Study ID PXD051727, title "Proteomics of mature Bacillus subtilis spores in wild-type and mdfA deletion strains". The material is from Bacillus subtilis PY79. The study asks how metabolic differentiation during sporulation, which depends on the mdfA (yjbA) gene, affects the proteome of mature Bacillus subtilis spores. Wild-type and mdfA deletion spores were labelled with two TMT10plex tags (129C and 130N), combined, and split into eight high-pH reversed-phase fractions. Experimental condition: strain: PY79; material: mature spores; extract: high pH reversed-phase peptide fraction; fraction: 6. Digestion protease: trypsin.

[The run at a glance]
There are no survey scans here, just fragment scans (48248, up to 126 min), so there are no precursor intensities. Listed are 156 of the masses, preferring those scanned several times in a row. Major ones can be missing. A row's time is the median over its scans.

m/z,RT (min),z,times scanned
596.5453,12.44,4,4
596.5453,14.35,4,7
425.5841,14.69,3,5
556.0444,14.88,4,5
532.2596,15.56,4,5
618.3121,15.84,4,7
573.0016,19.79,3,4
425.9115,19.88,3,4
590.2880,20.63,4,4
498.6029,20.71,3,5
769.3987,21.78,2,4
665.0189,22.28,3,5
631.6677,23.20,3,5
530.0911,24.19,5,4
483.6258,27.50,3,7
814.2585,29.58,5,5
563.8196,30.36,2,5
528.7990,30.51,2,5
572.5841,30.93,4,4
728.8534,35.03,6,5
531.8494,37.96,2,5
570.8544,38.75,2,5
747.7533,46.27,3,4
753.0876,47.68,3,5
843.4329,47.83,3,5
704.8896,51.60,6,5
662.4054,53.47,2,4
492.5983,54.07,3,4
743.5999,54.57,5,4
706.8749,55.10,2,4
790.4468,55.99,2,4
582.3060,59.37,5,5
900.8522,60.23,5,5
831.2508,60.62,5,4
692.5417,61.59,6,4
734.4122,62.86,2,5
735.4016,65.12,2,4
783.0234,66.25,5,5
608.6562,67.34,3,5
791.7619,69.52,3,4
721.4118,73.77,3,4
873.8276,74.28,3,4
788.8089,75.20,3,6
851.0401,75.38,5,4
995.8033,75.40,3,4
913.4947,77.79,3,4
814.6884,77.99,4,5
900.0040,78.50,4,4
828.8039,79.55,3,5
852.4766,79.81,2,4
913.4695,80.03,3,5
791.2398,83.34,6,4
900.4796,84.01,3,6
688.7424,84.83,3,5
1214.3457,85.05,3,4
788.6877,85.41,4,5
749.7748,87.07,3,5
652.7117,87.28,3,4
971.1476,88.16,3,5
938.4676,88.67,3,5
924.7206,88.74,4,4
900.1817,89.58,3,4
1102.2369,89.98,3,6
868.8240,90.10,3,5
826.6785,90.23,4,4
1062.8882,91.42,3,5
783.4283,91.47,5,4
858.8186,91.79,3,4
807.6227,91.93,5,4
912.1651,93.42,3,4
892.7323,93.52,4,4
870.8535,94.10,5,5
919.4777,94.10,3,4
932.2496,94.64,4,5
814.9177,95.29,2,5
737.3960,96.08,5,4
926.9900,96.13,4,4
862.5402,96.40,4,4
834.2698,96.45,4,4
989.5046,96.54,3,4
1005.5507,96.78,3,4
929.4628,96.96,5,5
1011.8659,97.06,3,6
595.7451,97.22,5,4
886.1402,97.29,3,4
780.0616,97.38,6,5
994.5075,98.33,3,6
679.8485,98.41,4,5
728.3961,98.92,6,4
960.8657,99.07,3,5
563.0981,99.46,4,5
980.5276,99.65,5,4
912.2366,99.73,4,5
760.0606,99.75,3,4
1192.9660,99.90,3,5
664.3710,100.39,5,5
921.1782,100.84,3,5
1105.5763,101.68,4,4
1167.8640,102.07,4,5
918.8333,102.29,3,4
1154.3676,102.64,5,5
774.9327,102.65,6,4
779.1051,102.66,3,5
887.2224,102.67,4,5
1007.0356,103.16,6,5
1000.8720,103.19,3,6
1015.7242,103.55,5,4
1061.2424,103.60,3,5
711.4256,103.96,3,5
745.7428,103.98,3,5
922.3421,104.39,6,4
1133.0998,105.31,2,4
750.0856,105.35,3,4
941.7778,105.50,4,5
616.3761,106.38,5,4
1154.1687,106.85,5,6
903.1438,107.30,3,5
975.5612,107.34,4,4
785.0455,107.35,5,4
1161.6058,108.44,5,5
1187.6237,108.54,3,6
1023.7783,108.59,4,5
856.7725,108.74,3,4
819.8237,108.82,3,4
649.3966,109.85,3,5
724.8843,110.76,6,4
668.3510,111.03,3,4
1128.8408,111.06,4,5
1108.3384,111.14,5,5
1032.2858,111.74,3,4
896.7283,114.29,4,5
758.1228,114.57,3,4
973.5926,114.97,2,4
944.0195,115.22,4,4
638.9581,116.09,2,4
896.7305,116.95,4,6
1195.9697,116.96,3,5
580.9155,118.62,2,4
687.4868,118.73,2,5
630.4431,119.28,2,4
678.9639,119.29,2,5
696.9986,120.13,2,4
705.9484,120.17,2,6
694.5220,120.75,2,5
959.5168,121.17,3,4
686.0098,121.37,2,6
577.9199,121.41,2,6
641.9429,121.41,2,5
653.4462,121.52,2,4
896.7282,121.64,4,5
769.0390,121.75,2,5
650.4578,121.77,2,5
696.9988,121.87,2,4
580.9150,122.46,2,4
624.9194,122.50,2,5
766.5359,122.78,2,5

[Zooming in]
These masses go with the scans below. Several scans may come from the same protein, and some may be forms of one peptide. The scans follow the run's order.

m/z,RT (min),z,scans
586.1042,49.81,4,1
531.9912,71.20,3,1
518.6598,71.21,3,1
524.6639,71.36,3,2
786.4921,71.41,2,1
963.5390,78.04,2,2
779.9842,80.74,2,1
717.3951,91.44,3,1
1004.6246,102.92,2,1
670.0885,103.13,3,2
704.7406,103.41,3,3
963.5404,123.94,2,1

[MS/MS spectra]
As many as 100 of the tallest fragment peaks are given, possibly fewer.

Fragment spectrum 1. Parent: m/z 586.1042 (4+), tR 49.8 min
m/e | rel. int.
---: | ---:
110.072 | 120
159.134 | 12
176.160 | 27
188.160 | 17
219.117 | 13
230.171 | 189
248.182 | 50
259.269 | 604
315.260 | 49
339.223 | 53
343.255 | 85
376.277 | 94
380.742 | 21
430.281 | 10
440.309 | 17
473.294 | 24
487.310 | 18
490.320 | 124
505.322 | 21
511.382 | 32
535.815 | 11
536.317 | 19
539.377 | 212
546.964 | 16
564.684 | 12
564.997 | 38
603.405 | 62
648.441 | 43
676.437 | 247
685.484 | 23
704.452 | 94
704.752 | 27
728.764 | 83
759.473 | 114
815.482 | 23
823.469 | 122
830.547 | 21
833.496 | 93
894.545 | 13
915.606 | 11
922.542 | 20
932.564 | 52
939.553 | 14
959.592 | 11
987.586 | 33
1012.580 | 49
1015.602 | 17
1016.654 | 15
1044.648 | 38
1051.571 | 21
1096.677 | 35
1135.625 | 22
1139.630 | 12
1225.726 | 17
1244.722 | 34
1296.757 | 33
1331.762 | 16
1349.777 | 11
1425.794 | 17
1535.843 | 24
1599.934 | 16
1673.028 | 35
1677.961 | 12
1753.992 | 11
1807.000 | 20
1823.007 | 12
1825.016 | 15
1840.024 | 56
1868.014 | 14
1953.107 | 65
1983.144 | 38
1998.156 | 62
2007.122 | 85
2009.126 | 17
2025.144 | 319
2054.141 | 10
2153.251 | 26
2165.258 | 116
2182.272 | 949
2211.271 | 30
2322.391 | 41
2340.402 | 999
Best candidate: [TMT6plex]-LSK[TMT6plex]QEAESFK[TMT6plex]EK[TMT6plex] picked at isotope +1, good, 90%
From: Phosphoenolpyruvate-protein phosphotransferase (ptsI, P08838)
Peak identities:
tag ion 230.17
a1 315.26
b1 343.26
y1 376.28
b2 430.28
y2-18 487.31
y2 505.32
b4 915.61
a5 1016.65
b5 1044.65
y5 1096.68
y6 1225.73
b7 1244.72
y7 1296.76
b8 1331.76
y8 1425.79
y9-18 1535.84
y11 1998.16
parent 2340.40

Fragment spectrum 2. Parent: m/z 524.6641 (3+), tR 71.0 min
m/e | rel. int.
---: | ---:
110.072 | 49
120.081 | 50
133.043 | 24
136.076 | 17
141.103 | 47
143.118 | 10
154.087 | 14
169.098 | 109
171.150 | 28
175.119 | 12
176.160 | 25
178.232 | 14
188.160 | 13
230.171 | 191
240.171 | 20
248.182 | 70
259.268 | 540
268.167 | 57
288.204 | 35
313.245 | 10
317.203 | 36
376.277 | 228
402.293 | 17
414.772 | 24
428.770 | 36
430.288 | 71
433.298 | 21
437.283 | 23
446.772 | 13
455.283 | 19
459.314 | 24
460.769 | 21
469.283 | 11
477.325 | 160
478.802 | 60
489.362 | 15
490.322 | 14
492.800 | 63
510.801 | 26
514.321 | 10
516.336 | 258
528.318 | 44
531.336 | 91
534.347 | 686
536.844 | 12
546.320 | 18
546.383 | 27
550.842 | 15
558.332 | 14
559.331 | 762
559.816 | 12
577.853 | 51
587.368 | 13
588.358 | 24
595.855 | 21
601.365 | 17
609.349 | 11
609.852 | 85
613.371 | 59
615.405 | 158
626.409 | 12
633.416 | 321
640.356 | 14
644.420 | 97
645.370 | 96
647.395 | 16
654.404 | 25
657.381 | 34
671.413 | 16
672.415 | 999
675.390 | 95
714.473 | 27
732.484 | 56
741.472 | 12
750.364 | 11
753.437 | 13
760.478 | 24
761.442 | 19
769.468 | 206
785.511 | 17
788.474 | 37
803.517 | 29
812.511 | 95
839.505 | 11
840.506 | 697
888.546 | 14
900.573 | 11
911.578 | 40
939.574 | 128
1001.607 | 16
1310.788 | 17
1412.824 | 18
Best candidate: [TMT6plex]-SLEIPAVVGTK[TMT6plex], firm, 99%
From: Phosphoenolpyruvate-protein phosphotransferase (ptsI, P08838)
Peak identities:
internal-PA-28 141.10
internal-PA 169.10
tag ion 230.17
internal-PAV 268.17
b1 317.20
y1 376.28
a2 402.29
b2 430.29
y2-18 459.31
y2 477.33
y3-18 516.34
a3 531.34
y3 534.35
b3 559.33
y4-18 615.41
y4 633.42
a4 644.42
b4-18 654.40
b4 672.42
y5-18 714.47
y5 732.48
a5 741.47
b5 769.47
y6-18 785.51
y6 803.52
a6 812.51
b6 840.51
y7 900.57
a7 911.58
b7 939.57

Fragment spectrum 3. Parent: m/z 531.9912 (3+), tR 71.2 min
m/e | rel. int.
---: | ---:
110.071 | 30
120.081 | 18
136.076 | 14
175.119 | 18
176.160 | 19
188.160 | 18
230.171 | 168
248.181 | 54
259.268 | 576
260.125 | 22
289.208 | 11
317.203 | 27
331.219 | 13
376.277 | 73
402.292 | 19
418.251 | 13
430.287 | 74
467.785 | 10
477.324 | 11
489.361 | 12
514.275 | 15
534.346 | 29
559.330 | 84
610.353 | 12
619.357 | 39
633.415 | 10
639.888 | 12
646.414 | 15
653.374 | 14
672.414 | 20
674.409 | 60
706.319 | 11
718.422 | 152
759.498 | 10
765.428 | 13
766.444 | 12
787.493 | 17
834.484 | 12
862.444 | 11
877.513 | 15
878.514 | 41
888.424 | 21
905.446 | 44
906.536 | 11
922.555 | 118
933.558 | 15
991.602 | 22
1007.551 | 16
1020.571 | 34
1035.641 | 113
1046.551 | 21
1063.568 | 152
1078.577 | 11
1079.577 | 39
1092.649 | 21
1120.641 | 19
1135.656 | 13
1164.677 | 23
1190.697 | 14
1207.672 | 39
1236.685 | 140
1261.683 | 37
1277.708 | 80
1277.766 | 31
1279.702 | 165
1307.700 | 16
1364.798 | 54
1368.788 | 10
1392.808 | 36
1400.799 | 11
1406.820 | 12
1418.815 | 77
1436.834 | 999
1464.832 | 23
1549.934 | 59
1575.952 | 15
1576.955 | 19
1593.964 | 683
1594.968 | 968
Best candidate: no confident match

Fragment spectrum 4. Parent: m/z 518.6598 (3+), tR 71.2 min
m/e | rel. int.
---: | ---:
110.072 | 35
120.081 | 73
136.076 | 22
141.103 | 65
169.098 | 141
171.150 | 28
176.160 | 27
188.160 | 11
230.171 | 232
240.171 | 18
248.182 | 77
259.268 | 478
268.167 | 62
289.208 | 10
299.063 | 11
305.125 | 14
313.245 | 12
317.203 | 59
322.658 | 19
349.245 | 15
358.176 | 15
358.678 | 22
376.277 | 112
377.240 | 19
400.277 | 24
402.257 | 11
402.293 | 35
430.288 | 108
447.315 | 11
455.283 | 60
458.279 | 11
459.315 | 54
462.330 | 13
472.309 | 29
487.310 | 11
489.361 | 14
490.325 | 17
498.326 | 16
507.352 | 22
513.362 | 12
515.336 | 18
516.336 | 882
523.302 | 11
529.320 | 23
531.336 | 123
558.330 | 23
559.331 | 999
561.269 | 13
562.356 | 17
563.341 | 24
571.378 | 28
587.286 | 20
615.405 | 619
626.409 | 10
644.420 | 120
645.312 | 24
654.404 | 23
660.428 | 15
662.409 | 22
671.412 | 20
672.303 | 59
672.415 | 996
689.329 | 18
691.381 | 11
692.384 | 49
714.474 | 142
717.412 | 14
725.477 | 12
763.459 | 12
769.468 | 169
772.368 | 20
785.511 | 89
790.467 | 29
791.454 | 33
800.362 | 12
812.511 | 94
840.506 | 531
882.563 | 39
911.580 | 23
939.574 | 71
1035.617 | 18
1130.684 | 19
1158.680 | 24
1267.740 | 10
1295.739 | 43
Compared with scan 2, this peptide measures about 18.01 Da lighter. Recurring here: scan 2's b1, b2, b3, b4, b5, b6, b7 and y1. Moved by the same mass: that scan's y2 to 459.32, y3 to 516.34, y4 to 615.41, y5 to 714.47, y6 to 785.51.
Best candidate: [TMT6plex]-SLEIPAVVGT[Dehydrated]K[TMT6plex], good, 90%
From: Phosphoenolpyruvate-protein phosphotransferase (ptsI, P08838)
Peak identities:
internal-PA-28 141.10
internal-PA 169.10
tag ion 230.17
internal-PAV 268.17
a1 289.21
b1 317.20
y1 376.28
a2 402.29
b2 430.29
y2 459.32
y8^2 498.33
y3 516.34
a3 531.34
b3 559.33
y4 615.41
a4 644.42
b4-18 654.40
b4 672.42
y5 714.47
b5 769.47
y6 785.51
a6 812.51
b6 840.51
y7 882.56
a7 911.58
b7 939.57

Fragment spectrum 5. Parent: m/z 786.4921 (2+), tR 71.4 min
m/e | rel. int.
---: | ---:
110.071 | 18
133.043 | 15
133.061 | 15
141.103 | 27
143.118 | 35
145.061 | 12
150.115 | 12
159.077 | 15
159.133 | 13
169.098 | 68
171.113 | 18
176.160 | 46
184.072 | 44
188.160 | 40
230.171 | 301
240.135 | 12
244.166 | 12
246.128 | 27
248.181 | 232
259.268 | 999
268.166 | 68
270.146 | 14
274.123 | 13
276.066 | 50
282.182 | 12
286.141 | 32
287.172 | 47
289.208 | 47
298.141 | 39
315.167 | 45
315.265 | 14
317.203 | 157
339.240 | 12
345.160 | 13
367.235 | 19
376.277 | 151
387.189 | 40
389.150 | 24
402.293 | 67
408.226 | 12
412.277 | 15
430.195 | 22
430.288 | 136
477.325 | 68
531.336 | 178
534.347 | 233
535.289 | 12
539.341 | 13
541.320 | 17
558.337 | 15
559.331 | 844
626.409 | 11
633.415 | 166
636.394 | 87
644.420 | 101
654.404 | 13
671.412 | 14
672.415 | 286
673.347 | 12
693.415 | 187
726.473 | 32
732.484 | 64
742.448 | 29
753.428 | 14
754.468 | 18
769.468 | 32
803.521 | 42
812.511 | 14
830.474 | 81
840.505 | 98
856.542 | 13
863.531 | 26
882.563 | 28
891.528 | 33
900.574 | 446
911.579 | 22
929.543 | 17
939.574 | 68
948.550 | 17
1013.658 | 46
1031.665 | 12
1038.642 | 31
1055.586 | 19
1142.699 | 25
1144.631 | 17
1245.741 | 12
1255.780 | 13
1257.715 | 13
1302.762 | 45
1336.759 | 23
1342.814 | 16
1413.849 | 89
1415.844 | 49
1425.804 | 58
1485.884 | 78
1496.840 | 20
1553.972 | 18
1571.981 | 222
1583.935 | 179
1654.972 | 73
Same neutral mass as scan 2, in a different charge state and at about the same time. The peaks in common include that scan's b7, y1, y2, y3, y4, y5, y6 and y7.
Best candidate: [TMT6plex]-SLEIPAVVGTK[TMT6plex], firm, 99%
From: Phosphoenolpyruvate-protein phosphotransferase (ptsI, P08838)
Peak identities:
internal-PA-28 141.10
internal-AV-28 143.12
internal-GT 159.08
internal-PA 169.10
internal-AV 171.11
tag ion 230.17
internal-PAV 268.17
internal-IPA 282.18
a1 289.21
b1 317.20
internal-PAVV 367.24
y1 376.28
a2 402.29
b2-18 412.28
b2 430.29
y2 477.33
a3 531.34
y3 534.35
b3-18 541.32
b3 559.33
y4 633.42
a4 644.42
b4-18 654.40
b4 672.42
y5 732.48
b5 769.47
y6 803.52
a6 812.51
b6 840.51
y7-18 882.56
y7 900.57
a7 911.58
b7 939.57
y8 1013.66
b8 1038.64
y9 1142.70
y10 1255.78
parent 1571.98

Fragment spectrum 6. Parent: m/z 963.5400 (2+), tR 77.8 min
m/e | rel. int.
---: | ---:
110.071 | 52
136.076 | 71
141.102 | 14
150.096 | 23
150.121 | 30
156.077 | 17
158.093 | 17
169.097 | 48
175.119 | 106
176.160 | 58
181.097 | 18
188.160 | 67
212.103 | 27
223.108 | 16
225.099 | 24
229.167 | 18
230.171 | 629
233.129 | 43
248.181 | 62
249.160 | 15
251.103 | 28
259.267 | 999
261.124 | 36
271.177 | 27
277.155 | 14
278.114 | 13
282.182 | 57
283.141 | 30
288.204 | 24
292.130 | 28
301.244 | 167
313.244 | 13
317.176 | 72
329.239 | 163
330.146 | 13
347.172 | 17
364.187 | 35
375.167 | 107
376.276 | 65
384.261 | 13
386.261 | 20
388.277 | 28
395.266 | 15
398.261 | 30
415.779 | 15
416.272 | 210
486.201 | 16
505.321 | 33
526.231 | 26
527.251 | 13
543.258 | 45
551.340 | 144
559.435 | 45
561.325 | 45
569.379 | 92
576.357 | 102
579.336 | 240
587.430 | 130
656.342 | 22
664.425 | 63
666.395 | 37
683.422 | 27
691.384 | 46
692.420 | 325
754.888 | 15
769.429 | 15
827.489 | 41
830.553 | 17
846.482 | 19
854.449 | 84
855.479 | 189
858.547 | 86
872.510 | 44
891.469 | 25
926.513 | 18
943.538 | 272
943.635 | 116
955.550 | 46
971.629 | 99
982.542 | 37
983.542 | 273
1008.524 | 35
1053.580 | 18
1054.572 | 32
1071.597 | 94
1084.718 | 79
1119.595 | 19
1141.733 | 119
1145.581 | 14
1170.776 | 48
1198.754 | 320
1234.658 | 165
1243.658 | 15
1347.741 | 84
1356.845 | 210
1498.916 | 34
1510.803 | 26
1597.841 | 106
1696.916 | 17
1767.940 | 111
Best candidate: [TMT6plex]-VSYLYQPYNPAILR, firm, 99%
From: Phosphoenolpyruvate-protein phosphotransferase (ptsI, P08838)
Peak identities:
imm. Y 136.08
y1-17 158.09
y1 175.12
tag ion 230.17
y2-17 271.18
internal-PAI 282.18
internal-NPA 283.14
y2 288.20
a1 301.24
b1 329.24
internal-SYL 364.19
internal-PYN 375.17
y3-17 384.26
a2 388.28
internal-PAIL 395.27
b2-18 398.26
b2 416.27
internal-SYLY 527.25
internal-PYNPA 543.26
a3 551.34
b3-18 561.33
y5 569.38
b3 579.34
internal-PYNPAI 656.34
a4 664.43
y6-17 666.40
y6 683.42
b4 692.42
a5 827.49
y7 846.48
b5 855.48
y8-17 926.51
y8 943.54
a6 955.55
b6 983.54
y9-17 1054.57
y9 1071.60
y10 1234.66
b8 1243.66
y11 1347.74
y12 1510.80
y13 1597.84

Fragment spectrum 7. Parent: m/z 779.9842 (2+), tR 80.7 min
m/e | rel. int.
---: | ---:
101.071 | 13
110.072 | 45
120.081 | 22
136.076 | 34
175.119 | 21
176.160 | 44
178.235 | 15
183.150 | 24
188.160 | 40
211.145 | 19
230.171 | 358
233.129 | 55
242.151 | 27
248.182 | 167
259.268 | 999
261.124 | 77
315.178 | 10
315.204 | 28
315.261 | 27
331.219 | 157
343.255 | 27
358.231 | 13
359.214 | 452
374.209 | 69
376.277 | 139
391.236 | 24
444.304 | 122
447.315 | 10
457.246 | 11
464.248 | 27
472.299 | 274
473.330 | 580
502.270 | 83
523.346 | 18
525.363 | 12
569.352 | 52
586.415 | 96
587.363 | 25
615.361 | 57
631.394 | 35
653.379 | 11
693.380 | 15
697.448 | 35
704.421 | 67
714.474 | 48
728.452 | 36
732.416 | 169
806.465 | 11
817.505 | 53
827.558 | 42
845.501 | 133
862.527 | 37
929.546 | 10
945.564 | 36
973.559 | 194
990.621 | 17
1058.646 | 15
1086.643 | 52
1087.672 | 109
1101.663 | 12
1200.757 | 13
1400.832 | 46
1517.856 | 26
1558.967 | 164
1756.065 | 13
Best candidate: [TMT6plex]-ELPYLQLPK[TMT6plex], firm, 99%
From: Phosphoenolpyruvate-protein phosphotransferase (ptsI, P08838)
Peak identities:
imm. Q 101.07
imm. Y 136.08
internal-LP-28 183.15
internal-LP 211.15
tag ion 230.17
internal-PY-28 233.13
internal-LQ 242.15
internal-PY 261.12
a1 331.22
b1 359.21
internal-LPY 374.21
y1 376.28
a2 444.30
b2 472.30
y2 473.33
internal-PYLQ 502.27
b3 569.35
y3 586.42
y4-17 697.45
a4 704.42
y4 714.47
b4 732.42
a5 817.51
y5 827.56
b5 845.50
a6 945.56
b6 973.56
y6 990.62
a7 1058.65
b7 1086.64
y7 1087.67
y8 1200.76
parent 1558.97

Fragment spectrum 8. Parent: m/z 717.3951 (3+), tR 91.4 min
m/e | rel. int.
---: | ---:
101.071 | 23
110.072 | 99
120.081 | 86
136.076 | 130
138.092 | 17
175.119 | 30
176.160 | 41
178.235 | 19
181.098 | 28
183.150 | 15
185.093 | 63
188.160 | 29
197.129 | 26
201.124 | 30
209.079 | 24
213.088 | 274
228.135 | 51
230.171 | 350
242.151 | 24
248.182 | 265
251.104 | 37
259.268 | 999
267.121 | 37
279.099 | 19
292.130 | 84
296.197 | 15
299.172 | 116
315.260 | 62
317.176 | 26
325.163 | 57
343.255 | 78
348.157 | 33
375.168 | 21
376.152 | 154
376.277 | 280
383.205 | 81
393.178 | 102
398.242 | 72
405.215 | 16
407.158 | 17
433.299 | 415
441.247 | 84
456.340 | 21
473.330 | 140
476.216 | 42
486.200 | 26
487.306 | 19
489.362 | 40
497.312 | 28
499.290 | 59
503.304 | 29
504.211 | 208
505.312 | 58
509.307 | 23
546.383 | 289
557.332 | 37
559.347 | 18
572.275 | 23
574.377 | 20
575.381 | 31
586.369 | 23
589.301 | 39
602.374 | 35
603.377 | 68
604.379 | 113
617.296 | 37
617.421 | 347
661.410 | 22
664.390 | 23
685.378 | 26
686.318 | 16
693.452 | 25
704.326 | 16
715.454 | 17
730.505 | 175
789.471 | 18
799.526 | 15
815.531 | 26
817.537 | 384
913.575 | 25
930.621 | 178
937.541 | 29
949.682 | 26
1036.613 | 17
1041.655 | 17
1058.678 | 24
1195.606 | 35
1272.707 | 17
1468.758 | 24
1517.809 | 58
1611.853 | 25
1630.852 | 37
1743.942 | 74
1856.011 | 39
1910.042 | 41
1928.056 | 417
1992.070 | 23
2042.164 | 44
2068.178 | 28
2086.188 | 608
Best candidate: no peptide assigned

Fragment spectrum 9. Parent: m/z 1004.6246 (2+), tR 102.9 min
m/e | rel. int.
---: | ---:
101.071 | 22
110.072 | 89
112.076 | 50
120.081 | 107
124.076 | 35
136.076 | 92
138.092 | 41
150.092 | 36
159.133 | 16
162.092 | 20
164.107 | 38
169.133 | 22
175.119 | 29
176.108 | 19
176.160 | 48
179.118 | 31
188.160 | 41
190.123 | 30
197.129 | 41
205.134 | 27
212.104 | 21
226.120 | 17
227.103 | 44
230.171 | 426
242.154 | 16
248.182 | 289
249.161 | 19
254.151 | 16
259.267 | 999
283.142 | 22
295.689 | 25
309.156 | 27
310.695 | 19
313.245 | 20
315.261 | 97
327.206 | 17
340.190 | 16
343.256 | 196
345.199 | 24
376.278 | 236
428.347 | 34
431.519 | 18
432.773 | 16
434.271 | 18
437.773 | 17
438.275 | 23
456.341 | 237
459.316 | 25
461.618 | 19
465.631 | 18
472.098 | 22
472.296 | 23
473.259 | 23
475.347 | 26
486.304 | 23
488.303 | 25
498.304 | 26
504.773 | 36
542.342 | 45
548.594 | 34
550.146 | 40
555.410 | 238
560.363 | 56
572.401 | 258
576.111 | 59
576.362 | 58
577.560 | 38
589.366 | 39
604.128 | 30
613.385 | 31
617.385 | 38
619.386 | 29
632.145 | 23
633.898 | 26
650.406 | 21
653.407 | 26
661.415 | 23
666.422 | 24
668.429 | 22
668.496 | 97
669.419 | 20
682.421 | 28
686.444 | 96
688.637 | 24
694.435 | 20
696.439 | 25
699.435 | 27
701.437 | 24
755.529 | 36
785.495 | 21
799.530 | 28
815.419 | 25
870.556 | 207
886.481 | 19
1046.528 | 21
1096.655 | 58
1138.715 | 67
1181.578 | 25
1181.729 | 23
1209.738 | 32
Best candidate: [TMT6plex]-LLVLSDPELLNPVK[TMT6plex], firm, 99%
From: Phosphoenolpyruvate-protein phosphotransferase (ptsI, P08838)
Peak identities:
tag ion 230.17
a1 315.26
internal-PEL 340.19
b1 343.26
y1 376.28
a2 428.35
internal-LLNP 438.28
b2 456.34
y2 475.35
b3 555.41
y3 572.40
y4-18 668.43
b4 668.50
y4-17 669.42
y4 686.44
b5 755.53
y5 799.53
b6 870.56
b8 1096.66
y8 1138.72
b9 1209.74

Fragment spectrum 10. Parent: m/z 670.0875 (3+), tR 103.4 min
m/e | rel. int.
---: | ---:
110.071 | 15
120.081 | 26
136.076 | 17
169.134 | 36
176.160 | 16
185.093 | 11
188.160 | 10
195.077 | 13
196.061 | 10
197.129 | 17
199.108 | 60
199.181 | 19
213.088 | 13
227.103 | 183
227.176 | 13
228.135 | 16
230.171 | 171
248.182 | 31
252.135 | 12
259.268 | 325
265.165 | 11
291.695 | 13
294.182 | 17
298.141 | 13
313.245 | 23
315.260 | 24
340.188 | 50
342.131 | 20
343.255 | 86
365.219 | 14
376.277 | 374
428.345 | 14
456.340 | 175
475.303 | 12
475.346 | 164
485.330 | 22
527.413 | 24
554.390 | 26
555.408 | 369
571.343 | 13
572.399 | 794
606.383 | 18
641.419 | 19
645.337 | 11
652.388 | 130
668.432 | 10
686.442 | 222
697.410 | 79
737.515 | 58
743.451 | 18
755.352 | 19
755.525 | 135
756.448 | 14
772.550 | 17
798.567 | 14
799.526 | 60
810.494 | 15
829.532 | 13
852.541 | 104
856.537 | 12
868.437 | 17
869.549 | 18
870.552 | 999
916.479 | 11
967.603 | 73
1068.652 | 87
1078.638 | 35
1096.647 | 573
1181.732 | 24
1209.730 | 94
The same neutral mass as scan 9, at another charge and at about the same time. The peaks in common include scan 9's b6, b8, b9, y1, y2, y3, y4 and y5.
Best candidate: [TMT6plex]-LLVLSDPELLNPVK[TMT6plex], firm, 99%
From: Phosphoenolpyruvate-protein phosphotransferase (ptsI, P08838)
Peak identities:
internal-PV-28 169.13
internal-DP-28 185.09
internal-PV 197.13
internal-PE-28 199.11
internal-LL-28 199.18
internal-DP 213.09
internal-PE 227.10
internal-LL 227.18
internal-LN 228.14
tag ion 230.17
a1 315.26
internal-PEL 340.19
internal-DPE 342.13
b1 343.26
y1 376.28
a2 428.35
b2 456.34
y2 475.35
a3 527.41
y3-18 554.39
b3 555.41
y3 572.40
y4-18 668.43
y4 686.44
b5-18 737.52
b5 755.53
y5 799.53
b6-18 852.54
b6 870.55
b7 967.60
a8 1068.65
b8-18 1078.64
b8 1096.65
a9 1181.73
b9 1209.73

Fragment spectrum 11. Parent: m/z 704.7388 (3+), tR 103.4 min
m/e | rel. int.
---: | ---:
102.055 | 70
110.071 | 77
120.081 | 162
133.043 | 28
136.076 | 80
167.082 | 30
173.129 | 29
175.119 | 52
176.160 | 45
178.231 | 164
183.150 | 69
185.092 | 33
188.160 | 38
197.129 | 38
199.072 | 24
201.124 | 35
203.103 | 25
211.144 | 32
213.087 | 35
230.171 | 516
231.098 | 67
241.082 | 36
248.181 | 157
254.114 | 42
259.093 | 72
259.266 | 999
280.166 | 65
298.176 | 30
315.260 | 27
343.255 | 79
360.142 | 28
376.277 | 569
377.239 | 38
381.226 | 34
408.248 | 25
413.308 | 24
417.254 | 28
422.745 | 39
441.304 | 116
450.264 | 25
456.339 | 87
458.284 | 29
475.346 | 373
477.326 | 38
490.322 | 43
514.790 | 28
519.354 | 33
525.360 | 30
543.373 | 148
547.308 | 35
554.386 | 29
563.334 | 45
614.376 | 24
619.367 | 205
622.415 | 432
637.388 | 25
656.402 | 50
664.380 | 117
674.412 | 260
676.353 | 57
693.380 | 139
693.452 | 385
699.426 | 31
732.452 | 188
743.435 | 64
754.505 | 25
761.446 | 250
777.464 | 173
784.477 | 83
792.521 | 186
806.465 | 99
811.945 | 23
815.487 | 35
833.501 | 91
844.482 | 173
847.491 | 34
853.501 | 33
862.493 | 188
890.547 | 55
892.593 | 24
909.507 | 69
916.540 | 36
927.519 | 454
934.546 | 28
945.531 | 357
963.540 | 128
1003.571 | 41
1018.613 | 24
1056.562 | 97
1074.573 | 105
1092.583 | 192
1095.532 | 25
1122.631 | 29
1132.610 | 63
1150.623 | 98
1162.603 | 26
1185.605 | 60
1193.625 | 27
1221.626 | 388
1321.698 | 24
Best candidate: [TMT6plex]-ILSMSTTEEVVAFVK[TMT6plex], firm, 99%
From: Phosphoenolpyruvate-protein phosphotransferase (ptsI, P08838)
Peak identities:
imm. E 102.06
imm. F 120.08
internal-LS-28 173.13
internal-TT-18 185.09
internal-LS 201.12
internal-TT 203.10
internal-TE-18 213.09
tag ion 230.17
internal-TE 231.10
internal-EE-18 241.08
internal-EE 259.09
a1 315.26
b1 343.26
internal-TEE 360.14
y1 376.28
internal-VVAF 417.25
b2 456.34
y2 475.35
b3-18 525.36
b3 543.37
y3 622.42
b4-18 656.40
b4 674.41
y4 693.45
b5-18 743.44
b5 761.45
y5 792.52
b6-18 844.48
b6 862.49
b7-18 945.53
b7 963.54
b8-18 1074.57
b8 1092.58
a9 1193.63
b9 1221.63

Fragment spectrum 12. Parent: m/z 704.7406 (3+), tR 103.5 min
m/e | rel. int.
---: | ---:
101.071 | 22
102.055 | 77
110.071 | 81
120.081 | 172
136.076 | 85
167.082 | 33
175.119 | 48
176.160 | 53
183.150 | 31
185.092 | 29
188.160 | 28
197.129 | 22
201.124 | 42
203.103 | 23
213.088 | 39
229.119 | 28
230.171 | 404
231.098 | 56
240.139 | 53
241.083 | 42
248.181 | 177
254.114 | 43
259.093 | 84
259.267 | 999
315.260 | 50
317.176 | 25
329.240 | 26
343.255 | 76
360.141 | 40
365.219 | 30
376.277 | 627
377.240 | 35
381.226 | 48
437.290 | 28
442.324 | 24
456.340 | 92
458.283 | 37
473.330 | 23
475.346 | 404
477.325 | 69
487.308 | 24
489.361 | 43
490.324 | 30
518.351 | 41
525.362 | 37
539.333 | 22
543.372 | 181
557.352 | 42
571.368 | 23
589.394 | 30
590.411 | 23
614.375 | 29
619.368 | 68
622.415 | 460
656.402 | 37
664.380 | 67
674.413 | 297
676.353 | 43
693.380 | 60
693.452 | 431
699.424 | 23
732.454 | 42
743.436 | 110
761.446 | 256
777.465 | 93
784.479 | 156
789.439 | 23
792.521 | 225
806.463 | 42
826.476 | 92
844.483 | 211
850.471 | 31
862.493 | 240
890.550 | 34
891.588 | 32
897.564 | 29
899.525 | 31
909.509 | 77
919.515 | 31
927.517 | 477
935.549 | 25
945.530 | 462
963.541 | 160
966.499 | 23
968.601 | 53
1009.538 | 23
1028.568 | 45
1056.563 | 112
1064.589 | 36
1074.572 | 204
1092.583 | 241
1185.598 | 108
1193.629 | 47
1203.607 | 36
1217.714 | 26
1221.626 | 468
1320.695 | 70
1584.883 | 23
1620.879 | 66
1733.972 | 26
The same precursor as scan 11 and at about the same time. The peaks in common include that scan's b7, b8, b9, y1, y2, y3, y4 and y5.
Best candidate: [TMT6plex]-ILSMSTTEEVVAFVK[TMT6plex], firm, 99%
From: Phosphoenolpyruvate-protein phosphotransferase (ptsI, P08838)
Peak identities:
imm. E 102.06
imm. F 120.08
internal-TT-18 185.09
internal-LS 201.12
internal-TT 203.10
internal-TE-18 213.09
internal-EV 229.12
tag ion 230.17
internal-TE 231.10
internal-EE-18 241.08
internal-EE 259.09
a1 315.26
b1 343.26
internal-TEE 360.14
y1 376.28
b2 456.34
y2 475.35
b3-18 525.36
b3 543.37
y3 622.42
b4-18 656.40
b4 674.41
y4 693.45
b5-18 743.44
b5 761.45
y5 792.52
b6-18 844.48
b6 862.49
y6 891.59
a7 935.55
b7-18 945.53
b7 963.54
a8 1064.59
b8-18 1074.57
b8 1092.58
a9 1193.63
b9-18 1203.61
b9 1221.63
b10 1320.70

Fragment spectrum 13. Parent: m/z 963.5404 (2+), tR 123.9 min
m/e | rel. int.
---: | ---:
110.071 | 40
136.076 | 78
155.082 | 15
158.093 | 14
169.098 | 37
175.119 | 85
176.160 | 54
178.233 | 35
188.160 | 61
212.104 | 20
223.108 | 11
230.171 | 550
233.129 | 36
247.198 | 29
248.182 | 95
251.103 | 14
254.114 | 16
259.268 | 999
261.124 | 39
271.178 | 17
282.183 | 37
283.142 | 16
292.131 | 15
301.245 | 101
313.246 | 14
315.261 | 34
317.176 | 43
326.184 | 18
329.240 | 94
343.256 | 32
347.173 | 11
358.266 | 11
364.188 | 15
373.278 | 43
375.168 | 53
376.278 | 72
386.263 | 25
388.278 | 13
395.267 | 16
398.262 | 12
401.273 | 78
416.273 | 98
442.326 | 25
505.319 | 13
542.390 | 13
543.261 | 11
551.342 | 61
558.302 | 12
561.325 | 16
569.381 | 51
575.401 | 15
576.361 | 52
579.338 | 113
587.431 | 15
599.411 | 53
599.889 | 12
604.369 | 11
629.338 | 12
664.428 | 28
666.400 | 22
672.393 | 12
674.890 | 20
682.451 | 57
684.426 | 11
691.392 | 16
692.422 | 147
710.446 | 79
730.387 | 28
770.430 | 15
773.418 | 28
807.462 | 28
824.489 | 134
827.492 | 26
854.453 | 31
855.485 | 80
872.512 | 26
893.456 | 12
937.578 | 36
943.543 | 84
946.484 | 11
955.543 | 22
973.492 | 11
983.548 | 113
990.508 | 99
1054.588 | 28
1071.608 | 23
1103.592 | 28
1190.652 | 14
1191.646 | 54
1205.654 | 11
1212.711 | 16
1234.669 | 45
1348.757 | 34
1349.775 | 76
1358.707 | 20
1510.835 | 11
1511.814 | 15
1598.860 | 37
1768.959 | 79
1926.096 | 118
The same precursor as scan 6, but 46 min later. Shared peaks include that scan's b4, b5, b6, y1, y5, y8, y9 and y10.
Best candidate: [TMT6plex]-VSYLYQPYNPAILR, firm, 99%
From: Phosphoenolpyruvate-protein phosphotransferase (ptsI, P08838)
Peak identities:
imm. Y 136.08
y1-17 158.09
y1 175.12
tag ion 230.17
y2-17 271.18
internal-PAI 282.18
internal-NPA 283.14
a1 301.25
b1 329.24
internal-SYL 364.19
internal-PYN 375.17
a2 388.28
internal-PAIL 395.27
b2-18 398.26
b2 416.27
internal-PYNPA 543.26
a3 551.34
b3-18 561.33
y5 569.38
b3 579.34
a4 664.43
y6-17 666.40
b4 692.42
a5 827.49
b5 855.49
y8 943.54
b6 983.55
y9 1071.61
y10 1234.67

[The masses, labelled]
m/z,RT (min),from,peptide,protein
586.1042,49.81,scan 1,[TMT6plex]-LSK[TMT6plex]QEAESFK[TMT6plex]EK[TMT6plex] picked at isotope +1,ptsI
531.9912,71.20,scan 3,unlabelled,-
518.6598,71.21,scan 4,[TMT6plex]-SLEIPAVVGT[Dehydrated]K[TMT6plex],ptsI
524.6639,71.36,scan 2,[TMT6plex]-SLEIPAVVGTK[TMT6plex],ptsI
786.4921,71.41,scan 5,[TMT6plex]-SLEIPAVVGTK[TMT6plex],ptsI
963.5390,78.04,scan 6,[TMT6plex]-VSYLYQPYNPAILR,ptsI
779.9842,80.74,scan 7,[TMT6plex]-ELPYLQLPK[TMT6plex],ptsI
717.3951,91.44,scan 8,unlabelled,-
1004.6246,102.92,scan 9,[TMT6plex]-LLVLSDPELLNPVK[TMT6plex],ptsI
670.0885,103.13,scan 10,[TMT6plex]-LLVLSDPELLNPVK[TMT6plex],ptsI
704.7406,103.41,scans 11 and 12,[TMT6plex]-ILSMSTTEEVVAFVK[TMT6plex],ptsI
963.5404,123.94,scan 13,[TMT6plex]-VSYLYQPYNPAILR,ptsI

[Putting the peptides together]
- Scans 1, 2, 4, 5, 6, 7, 9, 10, 11, 12 and 13: 6 peptides of Phosphoenolpyruvate-protein phosphotransferase (ptsI, P08838). These scans cover residues 77-90, 196-206, 341-349, 470-483 and 540-566 of its 570 residues.